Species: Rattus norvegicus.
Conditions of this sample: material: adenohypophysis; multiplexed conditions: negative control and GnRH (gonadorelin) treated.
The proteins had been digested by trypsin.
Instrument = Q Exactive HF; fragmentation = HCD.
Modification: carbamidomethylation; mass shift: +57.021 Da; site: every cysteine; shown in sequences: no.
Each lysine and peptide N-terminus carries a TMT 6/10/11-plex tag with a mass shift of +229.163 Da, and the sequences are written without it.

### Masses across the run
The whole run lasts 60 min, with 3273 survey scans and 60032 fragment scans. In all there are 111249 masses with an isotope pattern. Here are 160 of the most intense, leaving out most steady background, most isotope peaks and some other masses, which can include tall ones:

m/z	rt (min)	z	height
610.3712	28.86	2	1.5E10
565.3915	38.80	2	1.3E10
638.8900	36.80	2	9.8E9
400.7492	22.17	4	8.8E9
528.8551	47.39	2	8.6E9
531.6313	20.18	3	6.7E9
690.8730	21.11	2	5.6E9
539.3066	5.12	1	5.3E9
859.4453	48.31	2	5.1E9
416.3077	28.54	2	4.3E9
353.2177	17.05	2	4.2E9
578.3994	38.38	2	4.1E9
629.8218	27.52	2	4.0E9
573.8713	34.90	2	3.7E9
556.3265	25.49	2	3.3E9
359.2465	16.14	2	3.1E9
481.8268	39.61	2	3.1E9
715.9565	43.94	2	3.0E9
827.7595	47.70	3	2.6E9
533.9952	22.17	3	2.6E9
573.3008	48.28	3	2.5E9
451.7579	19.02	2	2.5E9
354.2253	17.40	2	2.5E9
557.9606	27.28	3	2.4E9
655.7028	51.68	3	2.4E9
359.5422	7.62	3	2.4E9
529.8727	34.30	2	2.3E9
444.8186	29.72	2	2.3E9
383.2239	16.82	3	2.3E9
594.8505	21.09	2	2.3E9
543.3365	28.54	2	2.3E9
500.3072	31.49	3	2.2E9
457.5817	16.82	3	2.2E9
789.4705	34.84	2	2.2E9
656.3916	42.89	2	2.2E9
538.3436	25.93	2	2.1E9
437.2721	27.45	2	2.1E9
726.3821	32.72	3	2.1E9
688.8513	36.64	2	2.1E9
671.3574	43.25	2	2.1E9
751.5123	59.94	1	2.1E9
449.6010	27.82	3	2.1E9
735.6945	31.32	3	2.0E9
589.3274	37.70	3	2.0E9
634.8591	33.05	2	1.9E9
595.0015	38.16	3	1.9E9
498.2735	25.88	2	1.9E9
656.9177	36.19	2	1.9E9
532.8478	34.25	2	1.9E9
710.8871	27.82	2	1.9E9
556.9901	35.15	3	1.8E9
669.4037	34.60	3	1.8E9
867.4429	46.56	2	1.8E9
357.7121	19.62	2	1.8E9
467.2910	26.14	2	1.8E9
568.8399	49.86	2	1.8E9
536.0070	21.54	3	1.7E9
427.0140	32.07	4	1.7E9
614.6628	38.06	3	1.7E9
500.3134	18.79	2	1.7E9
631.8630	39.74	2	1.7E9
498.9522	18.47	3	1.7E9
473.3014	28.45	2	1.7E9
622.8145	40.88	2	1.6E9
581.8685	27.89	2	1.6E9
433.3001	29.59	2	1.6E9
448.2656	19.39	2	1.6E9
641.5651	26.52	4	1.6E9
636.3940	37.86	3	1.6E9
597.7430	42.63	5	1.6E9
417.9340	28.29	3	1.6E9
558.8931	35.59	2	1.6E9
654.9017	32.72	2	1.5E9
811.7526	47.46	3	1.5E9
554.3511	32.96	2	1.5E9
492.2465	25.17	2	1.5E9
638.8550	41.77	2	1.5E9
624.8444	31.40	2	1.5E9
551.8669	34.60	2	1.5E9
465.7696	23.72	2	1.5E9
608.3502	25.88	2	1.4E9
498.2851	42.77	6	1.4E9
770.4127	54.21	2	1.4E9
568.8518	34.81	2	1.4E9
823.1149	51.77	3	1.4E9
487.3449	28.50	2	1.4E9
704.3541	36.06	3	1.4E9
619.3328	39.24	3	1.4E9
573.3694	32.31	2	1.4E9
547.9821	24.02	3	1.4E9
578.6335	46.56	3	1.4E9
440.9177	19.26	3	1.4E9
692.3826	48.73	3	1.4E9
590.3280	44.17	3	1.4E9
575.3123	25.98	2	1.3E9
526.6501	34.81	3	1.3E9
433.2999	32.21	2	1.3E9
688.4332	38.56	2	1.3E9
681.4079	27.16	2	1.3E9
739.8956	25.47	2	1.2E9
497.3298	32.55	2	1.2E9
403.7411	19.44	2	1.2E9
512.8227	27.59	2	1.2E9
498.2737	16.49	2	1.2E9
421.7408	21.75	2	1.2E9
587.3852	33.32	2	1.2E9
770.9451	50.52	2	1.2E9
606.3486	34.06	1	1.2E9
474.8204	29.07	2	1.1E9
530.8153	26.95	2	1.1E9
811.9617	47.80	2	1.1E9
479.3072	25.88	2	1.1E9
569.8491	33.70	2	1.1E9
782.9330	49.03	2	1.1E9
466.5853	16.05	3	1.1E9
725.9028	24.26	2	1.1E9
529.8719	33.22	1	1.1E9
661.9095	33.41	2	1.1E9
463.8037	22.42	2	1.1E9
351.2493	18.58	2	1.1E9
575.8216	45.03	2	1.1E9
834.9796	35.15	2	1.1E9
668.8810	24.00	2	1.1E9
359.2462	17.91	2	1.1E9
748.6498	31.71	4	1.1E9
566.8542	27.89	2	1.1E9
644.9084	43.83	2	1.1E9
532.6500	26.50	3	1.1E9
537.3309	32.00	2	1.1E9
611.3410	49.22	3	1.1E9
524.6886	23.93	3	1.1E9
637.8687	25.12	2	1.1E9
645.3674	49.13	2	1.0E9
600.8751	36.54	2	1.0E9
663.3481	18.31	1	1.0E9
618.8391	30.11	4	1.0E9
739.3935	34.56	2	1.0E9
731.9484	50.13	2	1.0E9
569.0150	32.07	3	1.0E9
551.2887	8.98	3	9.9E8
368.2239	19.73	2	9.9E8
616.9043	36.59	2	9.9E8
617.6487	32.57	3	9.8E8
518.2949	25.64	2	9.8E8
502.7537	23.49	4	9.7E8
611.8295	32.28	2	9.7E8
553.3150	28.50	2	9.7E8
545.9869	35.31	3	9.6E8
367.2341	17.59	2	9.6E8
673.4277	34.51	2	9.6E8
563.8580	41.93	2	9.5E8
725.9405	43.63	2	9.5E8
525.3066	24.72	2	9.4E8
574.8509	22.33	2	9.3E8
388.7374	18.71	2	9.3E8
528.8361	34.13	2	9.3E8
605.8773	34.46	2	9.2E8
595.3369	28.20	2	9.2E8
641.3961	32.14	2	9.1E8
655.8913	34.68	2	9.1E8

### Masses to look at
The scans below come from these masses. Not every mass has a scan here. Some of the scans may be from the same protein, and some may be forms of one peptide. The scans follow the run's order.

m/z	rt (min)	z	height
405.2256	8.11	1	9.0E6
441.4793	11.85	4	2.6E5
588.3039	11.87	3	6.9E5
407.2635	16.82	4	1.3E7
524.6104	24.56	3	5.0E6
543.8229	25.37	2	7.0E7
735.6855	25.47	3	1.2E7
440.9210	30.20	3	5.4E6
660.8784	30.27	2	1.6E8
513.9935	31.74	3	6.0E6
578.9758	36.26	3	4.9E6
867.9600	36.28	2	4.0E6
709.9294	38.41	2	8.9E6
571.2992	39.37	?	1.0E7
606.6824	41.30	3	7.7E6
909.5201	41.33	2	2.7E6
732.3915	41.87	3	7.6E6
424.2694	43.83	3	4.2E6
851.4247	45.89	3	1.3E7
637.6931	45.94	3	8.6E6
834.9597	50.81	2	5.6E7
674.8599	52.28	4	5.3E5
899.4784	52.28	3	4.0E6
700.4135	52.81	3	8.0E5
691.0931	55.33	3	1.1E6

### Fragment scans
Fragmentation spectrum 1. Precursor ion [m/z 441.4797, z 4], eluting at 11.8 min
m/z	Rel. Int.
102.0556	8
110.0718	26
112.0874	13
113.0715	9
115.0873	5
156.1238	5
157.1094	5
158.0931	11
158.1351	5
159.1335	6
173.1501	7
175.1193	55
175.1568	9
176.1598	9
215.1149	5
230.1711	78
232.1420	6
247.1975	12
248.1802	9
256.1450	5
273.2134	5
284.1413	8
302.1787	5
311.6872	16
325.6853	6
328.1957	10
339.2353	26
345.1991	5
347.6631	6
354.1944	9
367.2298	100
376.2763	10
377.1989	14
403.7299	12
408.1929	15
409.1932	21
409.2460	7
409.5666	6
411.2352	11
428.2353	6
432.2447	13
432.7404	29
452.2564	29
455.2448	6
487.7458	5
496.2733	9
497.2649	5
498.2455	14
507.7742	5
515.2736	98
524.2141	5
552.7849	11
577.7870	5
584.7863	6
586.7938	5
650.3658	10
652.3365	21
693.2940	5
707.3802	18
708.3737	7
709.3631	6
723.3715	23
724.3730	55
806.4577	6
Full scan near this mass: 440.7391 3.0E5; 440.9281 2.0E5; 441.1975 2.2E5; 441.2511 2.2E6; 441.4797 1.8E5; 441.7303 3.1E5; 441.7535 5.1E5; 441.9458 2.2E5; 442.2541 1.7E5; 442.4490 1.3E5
Ion assignments: 376.2763 y1, 487.7458 y6^2, 584.7863 y8^2, 367.2298 b1, 496.2733 b2, 552.7849 y8-CH4SO^2, 339.2353 a1, 102.0556 immonium E, 110.0718 immonium H, 230.1711 intact tag
Likeliest peptide: HEVGHIDNSM(ox)K + a sodium ion in place of a proton (+21.982 Da) (site open)
Probability: 0.90
Other contenders: none

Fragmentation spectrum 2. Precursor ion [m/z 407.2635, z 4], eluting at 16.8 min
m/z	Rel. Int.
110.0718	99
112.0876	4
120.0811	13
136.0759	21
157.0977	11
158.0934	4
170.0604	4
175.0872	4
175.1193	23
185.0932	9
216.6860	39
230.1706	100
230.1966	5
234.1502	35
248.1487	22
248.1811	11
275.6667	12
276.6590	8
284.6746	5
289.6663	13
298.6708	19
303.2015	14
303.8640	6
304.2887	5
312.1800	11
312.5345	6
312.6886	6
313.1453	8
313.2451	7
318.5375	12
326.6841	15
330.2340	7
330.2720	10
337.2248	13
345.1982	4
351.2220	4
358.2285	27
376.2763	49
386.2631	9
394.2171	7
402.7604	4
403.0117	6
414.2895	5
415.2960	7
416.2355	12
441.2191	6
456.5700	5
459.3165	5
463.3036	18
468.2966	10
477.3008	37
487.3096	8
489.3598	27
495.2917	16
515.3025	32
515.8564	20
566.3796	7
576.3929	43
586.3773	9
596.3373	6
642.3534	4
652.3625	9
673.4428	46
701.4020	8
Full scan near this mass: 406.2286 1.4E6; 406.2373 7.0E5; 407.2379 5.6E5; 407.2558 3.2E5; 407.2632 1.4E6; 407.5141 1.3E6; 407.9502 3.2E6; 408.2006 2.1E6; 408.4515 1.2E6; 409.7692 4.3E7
Ion assignments: 376.2763 y1, 489.3598 y2, 576.3929 y3, 673.4428 y4, 337.2248 y4^2, 515.8564 y5^2, 566.3796 y6^2, 358.2285 b1, 495.2917 b2, 248.1487 b2^2, 596.3373 b3, 298.6708 b3^2, 477.3008 b4^2, 318.5375 b4^3, 289.6663 b3-H2O^2, 468.2966 b4-H2O^2, 330.2340 a1, 402.7604 parent-H2O^4, 403.0117 parent-NH3^4, 157.0977 internal PS-CO, 185.0932 internal PS, 459.3165 internal TK, 110.0718 immonium H, 230.1706 intact tag
Likeliest peptide: QHTKPSLK
Probability: 0.99
Other contenders: none

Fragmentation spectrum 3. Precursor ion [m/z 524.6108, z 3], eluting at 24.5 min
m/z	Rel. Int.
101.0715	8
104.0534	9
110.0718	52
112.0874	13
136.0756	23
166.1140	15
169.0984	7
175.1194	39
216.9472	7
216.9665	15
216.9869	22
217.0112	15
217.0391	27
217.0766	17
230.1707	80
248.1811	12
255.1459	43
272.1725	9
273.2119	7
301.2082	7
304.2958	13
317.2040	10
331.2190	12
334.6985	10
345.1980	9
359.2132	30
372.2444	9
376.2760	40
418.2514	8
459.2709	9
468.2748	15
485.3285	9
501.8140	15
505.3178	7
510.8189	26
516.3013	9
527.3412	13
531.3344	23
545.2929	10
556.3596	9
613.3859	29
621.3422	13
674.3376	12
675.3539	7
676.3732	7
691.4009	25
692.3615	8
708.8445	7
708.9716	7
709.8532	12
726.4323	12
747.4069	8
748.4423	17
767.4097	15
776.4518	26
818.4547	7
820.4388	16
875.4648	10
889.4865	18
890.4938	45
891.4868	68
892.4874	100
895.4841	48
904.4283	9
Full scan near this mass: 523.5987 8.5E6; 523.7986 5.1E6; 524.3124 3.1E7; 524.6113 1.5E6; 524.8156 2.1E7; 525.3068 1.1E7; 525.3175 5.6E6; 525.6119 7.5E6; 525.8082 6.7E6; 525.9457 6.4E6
Ion assignments: 175.1194 y1, 675.3539 y5, 904.4283 y7, 331.2190 b1, 418.2514 b2, 531.3344 b3, 334.6985 b4^2, 110.0718 immonium H, 112.0874 immonium R-NH3, 230.1707 intact tag
Likeliest peptide: TSLHNDNSWIR
Probability: 0.90
Other contenders: none

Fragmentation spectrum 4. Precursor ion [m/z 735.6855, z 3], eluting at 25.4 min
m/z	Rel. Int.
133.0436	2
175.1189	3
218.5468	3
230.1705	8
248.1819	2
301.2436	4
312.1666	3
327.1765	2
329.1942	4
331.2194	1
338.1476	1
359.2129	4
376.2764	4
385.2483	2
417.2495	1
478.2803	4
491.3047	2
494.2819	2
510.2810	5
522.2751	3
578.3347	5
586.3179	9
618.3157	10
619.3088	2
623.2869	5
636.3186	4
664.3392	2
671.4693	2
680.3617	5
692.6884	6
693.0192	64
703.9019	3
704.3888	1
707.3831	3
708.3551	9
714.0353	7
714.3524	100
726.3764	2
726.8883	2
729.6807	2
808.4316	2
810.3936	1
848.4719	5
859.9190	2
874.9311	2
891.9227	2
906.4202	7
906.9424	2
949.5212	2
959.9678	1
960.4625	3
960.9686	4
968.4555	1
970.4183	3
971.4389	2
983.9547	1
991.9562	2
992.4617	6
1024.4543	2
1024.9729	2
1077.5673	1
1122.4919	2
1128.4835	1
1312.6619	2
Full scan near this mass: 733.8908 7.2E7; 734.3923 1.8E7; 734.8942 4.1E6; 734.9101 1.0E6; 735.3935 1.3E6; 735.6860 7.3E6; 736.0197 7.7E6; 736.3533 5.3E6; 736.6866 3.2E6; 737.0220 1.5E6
Ion assignments: 376.2764 y1, 491.3047 y2, 578.3347 y3, 707.3831 y4, 808.4316 y5, 968.4555 y6, 1128.4835 y7, 636.3186 b3, 848.4719 b5, 949.5212 b6, 1077.5673 b7, 618.3157 b3-H2O, 729.6807 parent-H2O^3, 133.0436 immonium C(cam), 230.1705 intact tag
Likeliest peptide: YNEVLTQCCTESDK
Probability: 0.90
Other contenders: none

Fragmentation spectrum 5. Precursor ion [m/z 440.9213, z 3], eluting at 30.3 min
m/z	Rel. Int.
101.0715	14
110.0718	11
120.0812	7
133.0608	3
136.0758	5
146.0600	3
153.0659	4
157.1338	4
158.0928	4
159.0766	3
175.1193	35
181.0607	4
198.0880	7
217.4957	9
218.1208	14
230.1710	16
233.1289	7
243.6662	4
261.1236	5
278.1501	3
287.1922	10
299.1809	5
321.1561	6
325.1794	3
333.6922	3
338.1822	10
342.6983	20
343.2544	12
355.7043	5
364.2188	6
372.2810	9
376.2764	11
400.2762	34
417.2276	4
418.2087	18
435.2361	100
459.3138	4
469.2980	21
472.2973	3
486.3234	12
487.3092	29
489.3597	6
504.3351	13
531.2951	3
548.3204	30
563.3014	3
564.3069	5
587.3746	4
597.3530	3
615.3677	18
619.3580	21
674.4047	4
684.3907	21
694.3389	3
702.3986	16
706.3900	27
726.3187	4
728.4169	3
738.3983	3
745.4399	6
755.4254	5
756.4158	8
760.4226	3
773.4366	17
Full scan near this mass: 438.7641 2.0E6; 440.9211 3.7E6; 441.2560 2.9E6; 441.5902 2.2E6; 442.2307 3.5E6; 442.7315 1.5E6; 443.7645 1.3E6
Ion assignments: 175.1193 y1, 338.1822 y2, 435.2361 y3, 218.1208 y3^2, 548.3204 y4, 619.3580 y5, 706.3900 y6, 287.1922 b1, 400.2762 b2, 487.3092 b3, 615.3677 b4, 702.3986 b5, 773.4366 b6, 158.0928 y1-NH3, 321.1561 y2-NH3, 417.2276 y3-H2O, 418.2087 y3-NH3, 531.2951 y4-NH3, 469.2980 b3-H2O, 597.3530 b4-H2O, 684.3907 b5-H2O, 755.4254 b6-H2O, 756.4158 b6-NH3, 372.2810 a2, 459.3138 a3, 587.3746 a4, 674.4047 a5, 745.4399 a6, 159.0766 internal SA, 233.1289 internal PY-CO, 261.1236 internal PY, 101.0715 immonium Q, 136.0758 immonium Y, 230.1710 intact tag
Likeliest peptide: GLSQSALPYR
Probability: 0.99
Other contenders: none

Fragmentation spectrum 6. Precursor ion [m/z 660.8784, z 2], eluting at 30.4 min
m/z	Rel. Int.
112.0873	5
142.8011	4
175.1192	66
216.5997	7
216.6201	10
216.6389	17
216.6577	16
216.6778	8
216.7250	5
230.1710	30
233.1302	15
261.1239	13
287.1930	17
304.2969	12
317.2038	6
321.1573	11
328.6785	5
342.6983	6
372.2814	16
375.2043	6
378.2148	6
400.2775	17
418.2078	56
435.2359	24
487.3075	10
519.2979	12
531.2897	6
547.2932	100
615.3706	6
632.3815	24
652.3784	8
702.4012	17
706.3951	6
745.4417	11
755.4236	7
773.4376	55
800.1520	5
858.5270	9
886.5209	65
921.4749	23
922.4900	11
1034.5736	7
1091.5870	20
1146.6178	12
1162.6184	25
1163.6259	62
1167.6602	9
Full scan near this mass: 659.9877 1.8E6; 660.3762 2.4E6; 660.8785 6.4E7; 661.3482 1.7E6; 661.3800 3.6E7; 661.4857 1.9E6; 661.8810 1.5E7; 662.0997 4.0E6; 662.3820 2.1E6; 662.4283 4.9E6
Same neutral mass as scan 5, at another charge and at about the same time. Recurring here: that scan's b2, b3, b4, b5, b6, y1, y3 and y6.
Ion assignments: 175.1192 y1, 435.2359 y3, 706.3951 y6, 921.4749 y8, 1034.5736 y9, 287.1930 b1, 400.2775 b2, 487.3075 b3, 615.3706 b4, 702.4012 b5, 773.4376 b6, 886.5209 b7, 321.1573 y2-NH3, 418.2078 y3-NH3, 531.2897 y4-NH3, 755.4236 b6-H2O, 372.2814 a2, 745.4417 a6, 858.5270 a7, 233.1302 internal PY-CO, 261.1239 internal PY, 112.0873 immonium R-NH3, 230.1710 intact tag
Likeliest peptide: GLSQSALPYR
Probability: 0.99
Other contenders: none

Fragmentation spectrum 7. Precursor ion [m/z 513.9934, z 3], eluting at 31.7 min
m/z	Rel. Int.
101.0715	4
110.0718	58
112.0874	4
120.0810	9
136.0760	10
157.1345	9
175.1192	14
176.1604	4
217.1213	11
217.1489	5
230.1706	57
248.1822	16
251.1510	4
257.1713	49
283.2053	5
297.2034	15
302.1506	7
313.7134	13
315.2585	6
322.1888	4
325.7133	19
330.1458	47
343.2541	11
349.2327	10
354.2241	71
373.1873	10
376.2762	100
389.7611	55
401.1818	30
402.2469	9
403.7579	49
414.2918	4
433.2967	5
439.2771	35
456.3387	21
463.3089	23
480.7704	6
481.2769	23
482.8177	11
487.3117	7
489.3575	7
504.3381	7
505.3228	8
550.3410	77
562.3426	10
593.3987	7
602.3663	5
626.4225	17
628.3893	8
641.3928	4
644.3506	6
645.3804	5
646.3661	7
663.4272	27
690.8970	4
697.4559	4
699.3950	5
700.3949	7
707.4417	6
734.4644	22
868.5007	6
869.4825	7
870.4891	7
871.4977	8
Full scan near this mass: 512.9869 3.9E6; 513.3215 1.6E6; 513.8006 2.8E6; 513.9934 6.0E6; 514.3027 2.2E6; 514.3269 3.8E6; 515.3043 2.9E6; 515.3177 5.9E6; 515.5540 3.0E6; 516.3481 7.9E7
Ion assignments: 376.2762 y1, 463.3089 y2, 550.3410 y3, 663.4272 y4, 734.4644 y5, 343.2541 b1, 456.3387 b2, 593.3987 b3, 297.2034 b3^2, 325.7133 b4^2, 707.4417 b5, 354.2241 b5^2, 403.7579 b6^2, 439.2771 b7^2, 315.2585 a1, 251.1510 internal LH, 110.0718 immonium H, 230.1706 intact tag
Likeliest peptide: LLHGGVAISSK
Probability: 0.99
Other contenders: none

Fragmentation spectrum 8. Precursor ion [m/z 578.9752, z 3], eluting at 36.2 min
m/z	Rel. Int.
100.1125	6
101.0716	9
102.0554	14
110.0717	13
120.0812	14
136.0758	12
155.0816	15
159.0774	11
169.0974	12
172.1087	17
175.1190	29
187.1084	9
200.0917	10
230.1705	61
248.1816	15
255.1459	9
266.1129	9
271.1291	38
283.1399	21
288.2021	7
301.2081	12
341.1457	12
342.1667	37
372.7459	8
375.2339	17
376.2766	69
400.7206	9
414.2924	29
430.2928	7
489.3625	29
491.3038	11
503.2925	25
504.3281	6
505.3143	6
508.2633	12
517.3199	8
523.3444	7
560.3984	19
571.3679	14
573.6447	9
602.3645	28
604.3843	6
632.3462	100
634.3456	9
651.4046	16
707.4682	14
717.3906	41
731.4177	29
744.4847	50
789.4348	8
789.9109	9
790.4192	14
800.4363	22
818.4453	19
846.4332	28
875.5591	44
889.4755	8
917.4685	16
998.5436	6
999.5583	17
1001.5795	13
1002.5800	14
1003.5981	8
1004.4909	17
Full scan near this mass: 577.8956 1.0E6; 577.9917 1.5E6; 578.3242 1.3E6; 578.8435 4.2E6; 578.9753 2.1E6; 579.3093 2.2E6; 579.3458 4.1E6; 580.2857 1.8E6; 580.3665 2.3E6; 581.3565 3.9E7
Ion assignments: 175.1190 y1, 288.2021 y2, 375.2339 y3, 503.2925 y4, 602.3645 y5, 717.3906 y6, 846.4332 y7, 917.4685 y8, 1004.4909 y9, 430.2928 b2, 517.3199 b3, 632.3462 b4, 731.4177 b5, 818.4453 b6, 889.4755 b7, 800.4363 b6-H2O, 101.0716 immonium Q, 102.0554 immonium E, 230.1705 intact tag
Likeliest peptide: SLSDVSAEDVQSLR
Probability: 0.99
Other contenders: none

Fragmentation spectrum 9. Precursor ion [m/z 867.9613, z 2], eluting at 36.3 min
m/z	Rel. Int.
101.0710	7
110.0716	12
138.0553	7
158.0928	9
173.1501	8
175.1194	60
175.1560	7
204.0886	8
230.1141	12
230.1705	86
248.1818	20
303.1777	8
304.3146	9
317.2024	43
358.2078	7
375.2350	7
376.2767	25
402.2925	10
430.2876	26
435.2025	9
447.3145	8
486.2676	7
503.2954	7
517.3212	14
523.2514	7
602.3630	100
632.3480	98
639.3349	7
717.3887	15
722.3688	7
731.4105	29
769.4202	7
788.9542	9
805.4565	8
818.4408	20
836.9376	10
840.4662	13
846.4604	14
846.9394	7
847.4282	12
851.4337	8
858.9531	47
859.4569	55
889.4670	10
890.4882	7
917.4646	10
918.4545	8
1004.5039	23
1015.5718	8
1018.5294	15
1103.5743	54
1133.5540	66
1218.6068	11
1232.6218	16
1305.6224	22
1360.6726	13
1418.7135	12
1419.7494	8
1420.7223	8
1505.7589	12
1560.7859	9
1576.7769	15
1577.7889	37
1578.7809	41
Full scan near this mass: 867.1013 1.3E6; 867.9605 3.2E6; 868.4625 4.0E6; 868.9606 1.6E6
Same neutral mass as scan 8, at another charge and at about the same time. The peaks in common include scan 8's b7, y1, y3, y4, y5, y6, y8 and y9.
Ion assignments: 175.1194 y1, 375.2350 y3, 503.2954 y4, 602.3630 y5, 717.3887 y6, 917.4646 y8, 1004.5039 y9, 1103.5743 y10, 1218.6068 y11, 1305.6224 y12, 1418.7135 y13, 317.2024 b1, 430.2876 b2, 517.3212 b3, 632.3480 b4, 731.4105 b5, 818.4408 b6, 889.4670 b7, 1018.5294 b8, 1133.5540 b9, 1232.6218 b10, 1360.6726 b11, 1560.7859 b13, 158.0928 y1-NH3, 358.2078 y3-NH3, 486.2676 y4-NH3, 402.2925 a2, 858.9531 parent-H2O^2, 859.4569 parent-NH3^2, 101.0710 immonium Q, 230.1705 intact tag
Likeliest peptide: SLSDVSAEDVQSLR
Probability: 0.99
Other contenders: none

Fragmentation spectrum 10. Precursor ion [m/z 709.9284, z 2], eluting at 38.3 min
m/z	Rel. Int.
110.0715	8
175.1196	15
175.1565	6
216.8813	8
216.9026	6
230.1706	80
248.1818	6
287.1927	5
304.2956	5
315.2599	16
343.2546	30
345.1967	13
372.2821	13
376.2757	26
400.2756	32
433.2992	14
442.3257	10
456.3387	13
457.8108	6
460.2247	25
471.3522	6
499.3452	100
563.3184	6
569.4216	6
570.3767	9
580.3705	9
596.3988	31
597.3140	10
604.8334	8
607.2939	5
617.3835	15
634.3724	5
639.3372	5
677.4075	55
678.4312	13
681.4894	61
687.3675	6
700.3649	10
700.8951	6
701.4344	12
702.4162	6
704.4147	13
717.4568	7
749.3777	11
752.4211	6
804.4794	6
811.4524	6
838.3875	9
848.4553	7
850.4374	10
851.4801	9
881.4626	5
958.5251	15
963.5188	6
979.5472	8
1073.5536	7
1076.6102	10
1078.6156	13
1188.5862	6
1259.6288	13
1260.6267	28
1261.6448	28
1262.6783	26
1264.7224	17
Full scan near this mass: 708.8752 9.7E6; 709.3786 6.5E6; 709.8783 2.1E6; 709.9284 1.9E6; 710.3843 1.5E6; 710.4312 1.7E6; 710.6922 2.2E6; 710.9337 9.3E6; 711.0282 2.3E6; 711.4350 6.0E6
Ion assignments: 376.2757 y1, 850.4374 y5, 963.5188 y6, 1076.6102 y7, 343.2546 b1, 456.3387 b2, 569.4216 b3, 315.2599 a1, 230.1706 intact tag
Likeliest peptide: ILLSEEEK
Probability: 0.85
Other contenders: ILLMDNNK 0.05
The fragments do not clearly separate these candidates.

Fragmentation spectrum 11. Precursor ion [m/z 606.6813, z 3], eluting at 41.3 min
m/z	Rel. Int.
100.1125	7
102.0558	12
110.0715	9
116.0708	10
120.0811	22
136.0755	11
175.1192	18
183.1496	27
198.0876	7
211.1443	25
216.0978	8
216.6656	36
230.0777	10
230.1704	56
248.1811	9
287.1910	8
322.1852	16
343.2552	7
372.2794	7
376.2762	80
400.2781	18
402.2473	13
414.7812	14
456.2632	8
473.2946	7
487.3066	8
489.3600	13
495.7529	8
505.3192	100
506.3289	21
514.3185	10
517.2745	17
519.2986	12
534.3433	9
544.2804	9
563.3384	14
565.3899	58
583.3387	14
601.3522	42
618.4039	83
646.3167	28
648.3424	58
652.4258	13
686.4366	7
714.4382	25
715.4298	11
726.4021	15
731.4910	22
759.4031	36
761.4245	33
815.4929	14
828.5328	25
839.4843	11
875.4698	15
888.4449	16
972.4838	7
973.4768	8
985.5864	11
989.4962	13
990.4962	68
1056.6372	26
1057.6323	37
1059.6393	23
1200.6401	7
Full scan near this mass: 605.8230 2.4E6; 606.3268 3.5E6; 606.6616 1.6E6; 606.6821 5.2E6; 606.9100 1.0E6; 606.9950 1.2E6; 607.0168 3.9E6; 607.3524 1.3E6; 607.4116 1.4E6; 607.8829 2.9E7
Ion assignments: 376.2762 y1, 505.3192 y2, 618.4039 y3, 731.4910 y4, 519.2986 b3, 648.3424 b4, 761.4245 b5, 875.4698 b6, 990.4962 b7, 1200.6401 b9, 487.3066 y2-H2O, 972.4838 b7-H2O, 973.4768 b7-NH3, 102.0558 immonium E, 230.1704 intact tag
Likeliest peptide: STTELNDPLIEK
Probability: 0.99
Other contenders: none

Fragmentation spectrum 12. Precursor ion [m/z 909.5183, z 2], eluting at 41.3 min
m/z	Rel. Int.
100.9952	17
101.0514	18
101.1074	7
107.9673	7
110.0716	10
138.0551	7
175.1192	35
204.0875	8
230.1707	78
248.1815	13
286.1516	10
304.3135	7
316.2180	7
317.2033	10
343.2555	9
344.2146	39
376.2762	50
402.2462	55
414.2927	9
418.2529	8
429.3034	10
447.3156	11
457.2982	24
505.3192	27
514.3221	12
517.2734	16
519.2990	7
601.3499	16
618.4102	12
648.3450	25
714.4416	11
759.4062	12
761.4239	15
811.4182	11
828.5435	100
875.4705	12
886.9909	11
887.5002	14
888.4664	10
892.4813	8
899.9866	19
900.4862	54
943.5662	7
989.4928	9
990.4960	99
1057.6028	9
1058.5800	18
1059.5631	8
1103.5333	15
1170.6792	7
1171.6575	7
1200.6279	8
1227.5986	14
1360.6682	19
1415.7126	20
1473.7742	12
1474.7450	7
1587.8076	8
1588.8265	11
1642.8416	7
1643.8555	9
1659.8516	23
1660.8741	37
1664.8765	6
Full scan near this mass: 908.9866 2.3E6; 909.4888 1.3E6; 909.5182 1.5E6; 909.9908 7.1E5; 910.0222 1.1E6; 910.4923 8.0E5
The same neutral mass as scan 11, at another charge and at about the same time. Shared peaks include scan 11's b4, b5, b6, b7, b9, y1, y2 and y3.
Ion assignments: 376.2762 y1, 505.3192 y2, 618.4102 y3, 828.5435 y5, 943.5662 y6, 1057.6028 y7, 1170.6792 y8, 317.2033 b1, 418.2529 b2, 519.2990 b3, 648.3450 b4, 761.4239 b5, 875.4705 b6, 990.4960 b7, 1200.6279 b9, 230.1707 intact tag
Likeliest peptide: STTELNDPLIEK
Probability: 0.99
Other contenders: none

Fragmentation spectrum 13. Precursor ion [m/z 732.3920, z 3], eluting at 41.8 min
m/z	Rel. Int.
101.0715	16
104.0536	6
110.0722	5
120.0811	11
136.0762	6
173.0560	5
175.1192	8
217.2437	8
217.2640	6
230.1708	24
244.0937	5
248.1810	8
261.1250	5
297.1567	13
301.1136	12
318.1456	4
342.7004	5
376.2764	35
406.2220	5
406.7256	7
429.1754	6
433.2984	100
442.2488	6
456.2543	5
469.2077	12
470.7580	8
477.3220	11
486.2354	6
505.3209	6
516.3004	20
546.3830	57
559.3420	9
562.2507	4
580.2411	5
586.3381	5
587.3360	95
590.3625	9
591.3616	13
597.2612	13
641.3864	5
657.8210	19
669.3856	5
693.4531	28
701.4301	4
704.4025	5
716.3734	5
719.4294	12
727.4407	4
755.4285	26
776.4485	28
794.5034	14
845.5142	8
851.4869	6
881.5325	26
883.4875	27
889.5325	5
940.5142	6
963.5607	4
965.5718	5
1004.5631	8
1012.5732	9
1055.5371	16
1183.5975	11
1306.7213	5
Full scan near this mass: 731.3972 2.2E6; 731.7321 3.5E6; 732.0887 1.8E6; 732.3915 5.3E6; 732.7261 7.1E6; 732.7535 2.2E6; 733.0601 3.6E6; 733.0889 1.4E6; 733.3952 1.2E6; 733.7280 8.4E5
Ion assignments: 376.2764 y1, 433.2984 y2, 546.3830 y3, 693.4531 y4, 794.5034 y5, 881.5325 y6, 1012.5732 y7, 516.3004 b3, 587.3360 b4, 755.4285 b6, 883.4875 b7, 940.5142 b8, 1055.5371 b9, 1183.5975 b10, 559.3420 a4, 173.0560 internal GD, 244.0937 internal DQ, 297.1567 internal QAP, 301.1136 internal QGD, 429.1754 internal QGDQ, 469.2077 internal PAQGD, 597.2612 internal PAQGDQ, 101.0715 immonium Q, 104.0536 immonium M, 120.0811 immonium F, 230.1708 intact tag
Likeliest peptide: GTQAPAQGDQMSTFLGK
Probability: 0.99
Other contenders: none

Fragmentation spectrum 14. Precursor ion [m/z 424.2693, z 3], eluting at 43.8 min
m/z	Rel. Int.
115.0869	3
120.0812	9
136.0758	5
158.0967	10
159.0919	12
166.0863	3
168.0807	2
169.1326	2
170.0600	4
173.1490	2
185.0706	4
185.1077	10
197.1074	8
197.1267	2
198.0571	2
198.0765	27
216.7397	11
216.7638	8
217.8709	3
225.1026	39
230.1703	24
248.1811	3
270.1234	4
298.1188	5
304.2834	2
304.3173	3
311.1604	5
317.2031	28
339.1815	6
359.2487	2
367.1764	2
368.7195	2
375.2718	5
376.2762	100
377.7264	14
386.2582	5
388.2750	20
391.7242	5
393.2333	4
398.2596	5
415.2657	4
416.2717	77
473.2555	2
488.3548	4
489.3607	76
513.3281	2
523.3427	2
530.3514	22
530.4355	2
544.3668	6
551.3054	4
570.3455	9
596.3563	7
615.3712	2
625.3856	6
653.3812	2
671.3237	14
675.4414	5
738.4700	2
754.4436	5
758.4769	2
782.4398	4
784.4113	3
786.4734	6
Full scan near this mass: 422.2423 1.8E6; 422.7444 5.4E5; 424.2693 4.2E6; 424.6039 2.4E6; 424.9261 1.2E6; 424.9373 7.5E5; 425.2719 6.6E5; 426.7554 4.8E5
Ion assignments: 376.2762 y1, 489.3607 y2, 675.4414 y3, 758.4769 y4, 317.2031 b1, 416.2717 b2, 513.3281 b3, 596.3563 b4, 782.4398 b5, 359.2487 y1-NH3, 398.2596 b2-H2O, 388.2750 a2, 754.4436 a5, 169.1326 internal VP-CO, 197.1267 internal VP, 270.1234 internal T(-h2o)W, 367.1764 internal PT(-h2o)W, 159.0919 immonium W, 230.1703 intact tag
Likeliest peptide: SVPT(-h2o)WLK
Probability: 0.90
Other contenders: none

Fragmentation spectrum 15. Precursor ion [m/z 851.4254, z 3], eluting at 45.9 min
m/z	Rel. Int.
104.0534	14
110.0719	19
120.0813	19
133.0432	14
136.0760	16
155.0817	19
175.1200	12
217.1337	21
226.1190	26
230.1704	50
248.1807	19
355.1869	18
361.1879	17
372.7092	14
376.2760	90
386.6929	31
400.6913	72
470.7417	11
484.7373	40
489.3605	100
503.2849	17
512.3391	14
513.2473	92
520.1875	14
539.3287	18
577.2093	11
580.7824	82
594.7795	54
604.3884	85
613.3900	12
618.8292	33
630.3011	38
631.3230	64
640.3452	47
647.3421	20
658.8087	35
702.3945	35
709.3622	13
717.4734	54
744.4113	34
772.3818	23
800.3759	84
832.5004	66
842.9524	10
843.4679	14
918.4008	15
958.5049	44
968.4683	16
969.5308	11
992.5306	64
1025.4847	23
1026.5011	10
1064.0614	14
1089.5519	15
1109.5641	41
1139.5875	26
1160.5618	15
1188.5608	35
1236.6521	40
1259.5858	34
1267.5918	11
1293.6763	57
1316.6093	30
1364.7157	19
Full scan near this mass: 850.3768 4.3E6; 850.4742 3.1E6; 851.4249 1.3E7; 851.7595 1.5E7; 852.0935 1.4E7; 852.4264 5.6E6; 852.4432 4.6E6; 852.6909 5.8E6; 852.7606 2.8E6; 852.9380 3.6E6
Ion assignments: 376.2760 y1, 489.3605 y2, 604.3884 y3, 717.4734 y4, 832.5004 y5, 992.5306 y6, 1236.6521 y8, 618.8292 y8^2, 1293.6763 y9, 647.3421 y9^2, 1364.7157 y10, 503.2849 b2, 640.3452 b3, 800.3759 b4, 400.6913 b4^2, 968.4683 b6, 484.7373 b6^2, 1025.4847 b7, 513.2473 b7^2, 1188.5608 b8, 594.7795 b8^2, 1259.5858 b9, 630.3011 b9^2, 1316.6093 b10, 658.8087 b10^2, 918.4008 b14^2, 772.3818 a4, 1160.5618 a8, 155.0817 internal GP, 226.1190 internal PAG, 520.1875 internal PFCD, 110.0719 immonium H, 120.0813 immonium F, 133.0432 immonium C(cam), 136.0760 immonium Y, 230.1704 intact tag
Likeliest peptide: LCHCPAGYAGPFCDLDLK
Probability: 0.99
Other contenders: none

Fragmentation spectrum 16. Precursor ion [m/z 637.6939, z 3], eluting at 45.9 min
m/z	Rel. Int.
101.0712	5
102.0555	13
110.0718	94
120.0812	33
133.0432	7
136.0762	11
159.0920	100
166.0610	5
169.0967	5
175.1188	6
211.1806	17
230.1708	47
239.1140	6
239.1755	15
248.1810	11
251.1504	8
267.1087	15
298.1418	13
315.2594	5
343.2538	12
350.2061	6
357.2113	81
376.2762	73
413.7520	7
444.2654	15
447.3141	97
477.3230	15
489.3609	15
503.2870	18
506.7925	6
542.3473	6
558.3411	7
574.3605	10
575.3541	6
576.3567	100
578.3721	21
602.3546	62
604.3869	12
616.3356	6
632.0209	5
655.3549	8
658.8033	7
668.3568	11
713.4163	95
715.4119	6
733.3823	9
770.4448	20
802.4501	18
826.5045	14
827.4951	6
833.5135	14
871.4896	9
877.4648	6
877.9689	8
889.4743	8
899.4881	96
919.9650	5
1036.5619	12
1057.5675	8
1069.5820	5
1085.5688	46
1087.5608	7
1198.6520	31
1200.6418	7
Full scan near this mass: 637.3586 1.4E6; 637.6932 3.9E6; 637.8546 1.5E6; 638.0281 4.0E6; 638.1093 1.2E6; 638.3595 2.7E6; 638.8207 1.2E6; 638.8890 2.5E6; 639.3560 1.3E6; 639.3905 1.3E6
Ion assignments: 376.2762 y1, 447.3141 y2, 576.3567 y3, 713.4163 y4, 357.2113 y4^2, 826.5045 y5, 413.7520 y5^2, 506.7925 y6^2, 655.3549 y9^2, 343.2538 b1, 503.2870 b2, 602.3546 b3, 770.4448 b5, 899.4881 b6, 1085.5688 b7, 1198.6520 b8, 668.3568 b9^2, 558.3411 y3-H2O, 315.2594 a1, 574.3605 a3, 871.4896 a6, 1057.5675 a7, 632.0209 parent-NH3^3, 169.0967 internal PA, 239.1140 internal HE-CO, 251.1504 internal IH, 267.1087 internal HE, 298.1418 internal PAE, 102.0555 immonium E, 110.0718 immonium H, 133.0432 immonium C(cam), 159.0920 immonium W, 230.1708 intact tag
Likeliest peptide: LCVPAEWIHEAK
Probability: 0.99
Other contenders: none

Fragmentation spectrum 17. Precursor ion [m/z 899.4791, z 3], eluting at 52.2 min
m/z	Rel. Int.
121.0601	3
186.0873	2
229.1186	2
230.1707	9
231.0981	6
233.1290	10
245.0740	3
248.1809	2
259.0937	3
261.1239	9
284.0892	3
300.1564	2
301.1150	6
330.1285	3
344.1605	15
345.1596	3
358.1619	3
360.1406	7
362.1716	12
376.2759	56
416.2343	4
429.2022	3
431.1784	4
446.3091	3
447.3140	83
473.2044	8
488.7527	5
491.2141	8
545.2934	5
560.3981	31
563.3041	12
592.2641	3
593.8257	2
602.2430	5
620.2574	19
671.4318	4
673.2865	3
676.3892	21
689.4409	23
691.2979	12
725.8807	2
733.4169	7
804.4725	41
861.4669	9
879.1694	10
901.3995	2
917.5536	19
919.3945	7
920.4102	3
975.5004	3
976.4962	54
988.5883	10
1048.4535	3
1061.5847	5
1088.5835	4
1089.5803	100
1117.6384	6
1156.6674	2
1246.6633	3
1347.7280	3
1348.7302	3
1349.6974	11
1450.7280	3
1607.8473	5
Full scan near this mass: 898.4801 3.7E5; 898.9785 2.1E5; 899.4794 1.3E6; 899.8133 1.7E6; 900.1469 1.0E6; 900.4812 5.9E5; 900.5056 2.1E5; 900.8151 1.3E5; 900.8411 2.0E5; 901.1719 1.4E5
Ion assignments: 376.2759 y1, 447.3140 y2, 560.3981 y3, 689.4409 y4, 804.4725 y5, 917.5536 y6, 988.5883 y7, 1117.6384 y8, 1246.6633 y9, 1347.7280 y10, 1607.8473 y12, 416.2343 b2, 563.3041 b3, 676.3892 b4, 733.4169 b5, 861.4669 b6, 976.4962 b7, 1089.5803 b8, 1349.6974 b10, 1450.7280 b11, 671.4318 y4-H2O, 545.2934 b3-H2O, 1061.5847 a8, 186.0873 internal GQ, 229.1186 internal DL, 231.0981 internal TE, 233.1290 internal PY-CO, 259.0937 internal EE, 261.1239 internal PY, 300.1564 internal ALD, 301.1150 internal GQD, 330.1285 internal EEA, 344.1605 internal PYT-H2O, 358.1619 internal LDE, 360.1406 internal TEE, 362.1716 internal PYT, 429.2022 internal EALD, 431.1784 internal TEEA, 491.2141 internal PYTE, 620.2574 internal PYTEE, 691.2979 internal PYTEEA, 230.1707 intact tag, 1348.7302 y10 M+1
Likeliest peptide: DAFLGQDLPYTEEALDEIAK
Probability: 0.99
Other contenders: none

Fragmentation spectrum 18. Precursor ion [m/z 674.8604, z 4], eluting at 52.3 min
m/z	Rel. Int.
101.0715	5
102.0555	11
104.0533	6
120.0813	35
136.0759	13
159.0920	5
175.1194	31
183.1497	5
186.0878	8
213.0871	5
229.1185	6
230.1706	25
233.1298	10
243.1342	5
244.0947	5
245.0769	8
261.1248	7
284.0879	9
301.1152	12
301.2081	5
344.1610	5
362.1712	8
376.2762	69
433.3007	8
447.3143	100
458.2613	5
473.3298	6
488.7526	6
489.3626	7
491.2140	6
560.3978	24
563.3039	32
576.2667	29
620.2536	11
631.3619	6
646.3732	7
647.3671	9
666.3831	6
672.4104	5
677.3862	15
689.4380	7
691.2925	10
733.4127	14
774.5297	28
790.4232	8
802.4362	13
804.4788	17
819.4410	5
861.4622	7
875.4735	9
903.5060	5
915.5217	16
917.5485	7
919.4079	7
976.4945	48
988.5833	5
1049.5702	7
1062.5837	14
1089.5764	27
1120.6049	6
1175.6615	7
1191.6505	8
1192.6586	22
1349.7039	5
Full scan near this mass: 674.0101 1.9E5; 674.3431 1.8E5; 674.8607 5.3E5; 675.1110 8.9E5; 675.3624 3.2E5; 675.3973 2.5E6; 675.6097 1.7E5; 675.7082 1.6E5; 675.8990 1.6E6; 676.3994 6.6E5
Same neutral mass as scan 17, at another charge and at about the same time. The peaks in common include scan 17's b10, y1, y2, y3, y4, y5, y6 and y7.
Ion assignments: 376.2762 y1, 447.3143 y2, 560.3978 y3, 689.4380 y4, 804.4788 y5, 917.5485 y6, 988.5833 y7, 563.3039 b3, 733.4127 b5, 861.4622 b6, 976.4945 b7, 1089.5764 b8, 1349.7039 b10, 672.4104 y4-NH3, 186.0878 internal GQ, 229.1185 internal DL, 233.1298 internal PY-CO, 243.1342 internal EI, 244.0947 internal QD, 245.0769 internal DE, 261.1248 internal PY, 301.1152 internal GQD, 344.1610 internal PYT-H2O, 362.1712 internal PYT, 491.2140 internal PYTE, 620.2536 internal PYTEE, 691.2925 internal PYTEEA, 101.0715 immonium Q, 102.0555 immonium E, 120.0813 immonium F, 136.0759 immonium Y, 230.1706 intact tag
Likeliest peptide: DAFLGQDLPYTEEALDEIAK
Probability: 0.99
Other contenders: none

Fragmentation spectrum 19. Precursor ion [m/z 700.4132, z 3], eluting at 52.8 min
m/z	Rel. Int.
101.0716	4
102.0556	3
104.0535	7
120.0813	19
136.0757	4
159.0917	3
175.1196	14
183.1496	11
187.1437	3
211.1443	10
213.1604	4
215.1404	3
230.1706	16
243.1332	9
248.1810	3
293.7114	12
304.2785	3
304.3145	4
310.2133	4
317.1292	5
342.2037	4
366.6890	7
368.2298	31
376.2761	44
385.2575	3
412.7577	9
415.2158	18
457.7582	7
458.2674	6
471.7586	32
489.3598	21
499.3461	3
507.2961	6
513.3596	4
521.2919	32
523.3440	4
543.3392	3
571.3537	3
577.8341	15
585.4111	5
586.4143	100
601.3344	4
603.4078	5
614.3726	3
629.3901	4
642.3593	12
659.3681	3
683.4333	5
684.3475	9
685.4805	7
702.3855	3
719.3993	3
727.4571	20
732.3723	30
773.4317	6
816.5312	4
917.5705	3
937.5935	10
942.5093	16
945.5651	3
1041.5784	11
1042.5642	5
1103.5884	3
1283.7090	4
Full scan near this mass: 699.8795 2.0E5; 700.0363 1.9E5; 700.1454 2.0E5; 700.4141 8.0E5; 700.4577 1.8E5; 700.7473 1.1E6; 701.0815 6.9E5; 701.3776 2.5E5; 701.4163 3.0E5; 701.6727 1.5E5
Ion assignments: 376.2761 y1, 489.3598 y2, 586.4143 y3, 293.7114 y3^2, 685.4805 y4, 816.5312 y5, 945.5651 y6, 601.3344 b3, 732.3723 b4, 366.6890 b4^2, 415.2158 b5^2, 942.5093 b6, 471.7586 b6^2, 1041.5784 b7, 521.2919 b7^2, 577.8341 b8^2, 1283.7090 b9, 642.3593 b9^2, 183.1496 internal PI-CO, 211.1443 internal PI, 213.1604 internal IV, 215.1404 internal LE-CO, 243.1332 internal LE, 310.2133 internal PIV, 342.2037 internal VLE, 102.0556 immonium E, 104.0535 immonium M, 120.0813 immonium F, 230.1706 intact tag
Likeliest peptide: HSFMPIVLEMVPLK
Probability: 0.99
Other contenders: none

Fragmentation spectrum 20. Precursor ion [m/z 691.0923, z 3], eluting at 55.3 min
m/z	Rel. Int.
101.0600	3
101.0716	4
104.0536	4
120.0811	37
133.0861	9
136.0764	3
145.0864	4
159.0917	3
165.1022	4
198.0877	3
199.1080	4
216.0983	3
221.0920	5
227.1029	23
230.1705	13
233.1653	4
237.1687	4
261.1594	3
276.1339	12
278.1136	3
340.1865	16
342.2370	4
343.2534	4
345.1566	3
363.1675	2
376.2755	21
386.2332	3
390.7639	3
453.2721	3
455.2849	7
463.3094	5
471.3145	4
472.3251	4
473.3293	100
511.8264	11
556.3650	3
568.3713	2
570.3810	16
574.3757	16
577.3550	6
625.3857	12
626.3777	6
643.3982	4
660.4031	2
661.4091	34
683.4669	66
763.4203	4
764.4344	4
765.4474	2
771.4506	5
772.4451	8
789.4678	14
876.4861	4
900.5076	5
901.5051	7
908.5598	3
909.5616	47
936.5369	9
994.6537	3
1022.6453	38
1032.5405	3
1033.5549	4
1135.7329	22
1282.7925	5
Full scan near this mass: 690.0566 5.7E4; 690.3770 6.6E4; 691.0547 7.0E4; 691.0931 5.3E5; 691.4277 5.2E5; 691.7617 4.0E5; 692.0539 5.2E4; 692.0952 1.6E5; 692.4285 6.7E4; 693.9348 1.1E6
Ion assignments: 376.2755 y1, 473.3293 y2, 237.1687 y2^2, 574.3757 y3, 661.4091 y4, 789.4678 y5, 936.5369 y6, 343.2534 b1, 471.3145 b2, 570.3810 b3, 683.4669 b4, 909.5616 b6, 1022.6453 b7, 1135.7329 b8, 1282.7925 b9, 556.3650 y3-H2O, 643.3982 y4-H2O, 771.4506 y5-H2O, 772.4451 y5-NH3, 386.2332 y5-H2O^2, 994.6537 a7, 198.0877 internal QS-H2O, 199.1080 internal TP, 216.0983 internal QS, 227.1029 internal PE, 233.1653 internal LF-CO, 261.1594 internal LF, 276.1339 internal FQ, 340.1865 internal LPE, 345.1566 internal FQS-H2O, 363.1675 internal FQS, 453.2721 internal LPEL, 101.0716 immonium Q, 120.0811 immonium F, 230.1705 intact tag
Likeliest peptide: LQVLPELLFQSTPK
Probability: 0.99
Other contenders: none

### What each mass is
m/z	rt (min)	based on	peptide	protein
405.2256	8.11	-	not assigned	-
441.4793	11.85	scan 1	HEVGHIDNSM(ox)K and a sodium ion in place of a proton (+21.982 Da), position not fixed by the fragments	Ergic1
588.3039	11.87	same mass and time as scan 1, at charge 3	HEVGHIDNSM(ox)K plus a sodium ion in place of a proton (+21.982 Da), site not determined	Ergic1
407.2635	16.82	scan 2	QHTKPSLK	Acadm
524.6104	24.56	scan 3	TSLHNDNSWIR	Lmo7
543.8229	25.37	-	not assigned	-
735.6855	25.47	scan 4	YNEVLTQCCTESDK	Alb
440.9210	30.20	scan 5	GLSQSALPYR	Rps13
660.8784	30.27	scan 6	GLSQSALPYR	Rps13
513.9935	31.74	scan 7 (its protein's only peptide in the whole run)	LLHGGVAISSK	Pi4kb (rests on one peptide)
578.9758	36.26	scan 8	SLSDVSAEDVQSLR	Lmo7
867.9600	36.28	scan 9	SLSDVSAEDVQSLR	Lmo7
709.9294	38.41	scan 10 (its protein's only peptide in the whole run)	ILLSEEEK	Zdbf2 (rests on one peptide)
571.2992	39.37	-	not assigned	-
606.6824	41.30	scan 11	STTELNDPLIEK	Lmo7
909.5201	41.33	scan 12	STTELNDPLIEK	Lmo7
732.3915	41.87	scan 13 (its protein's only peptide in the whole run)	GTQAPAQGDQMSTFLGK	Slc25a25 (rests on one peptide)
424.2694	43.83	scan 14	SVPT(-h2o)WLK	Rps13
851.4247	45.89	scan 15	LCHCPAGYAGPFCDLDLK	F12
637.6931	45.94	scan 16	LCVPAEWIHEAK	Nup98
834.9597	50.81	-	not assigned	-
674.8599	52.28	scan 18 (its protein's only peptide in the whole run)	DAFLGQDLPYTEEALDEIAK	Tor3a (rests on one peptide)
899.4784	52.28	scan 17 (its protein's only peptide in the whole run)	DAFLGQDLPYTEEALDEIAK	Tor3a (rests on one peptide)
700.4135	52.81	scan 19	HSFMPIVLEMVPLK	Mt-co2
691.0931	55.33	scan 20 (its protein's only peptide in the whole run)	LQVLPELLFQSTPK	Slit3 (rests on one peptide)

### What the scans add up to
- Scans 3, 8, 9, 11 and 12: 3 peptides of LIM domain 7 (Lmo7, A0ABK0LP56). These scans cover residues 652-665, 1476-1487 and 1531-1541 of its 1729 residues.
- Scans 5, 6 and 14: 2 peptides of Small ribosomal subunit protein uS15 (Rps13, P62278). These scans cover residues 10-19 and 21-27 of its 151 residues.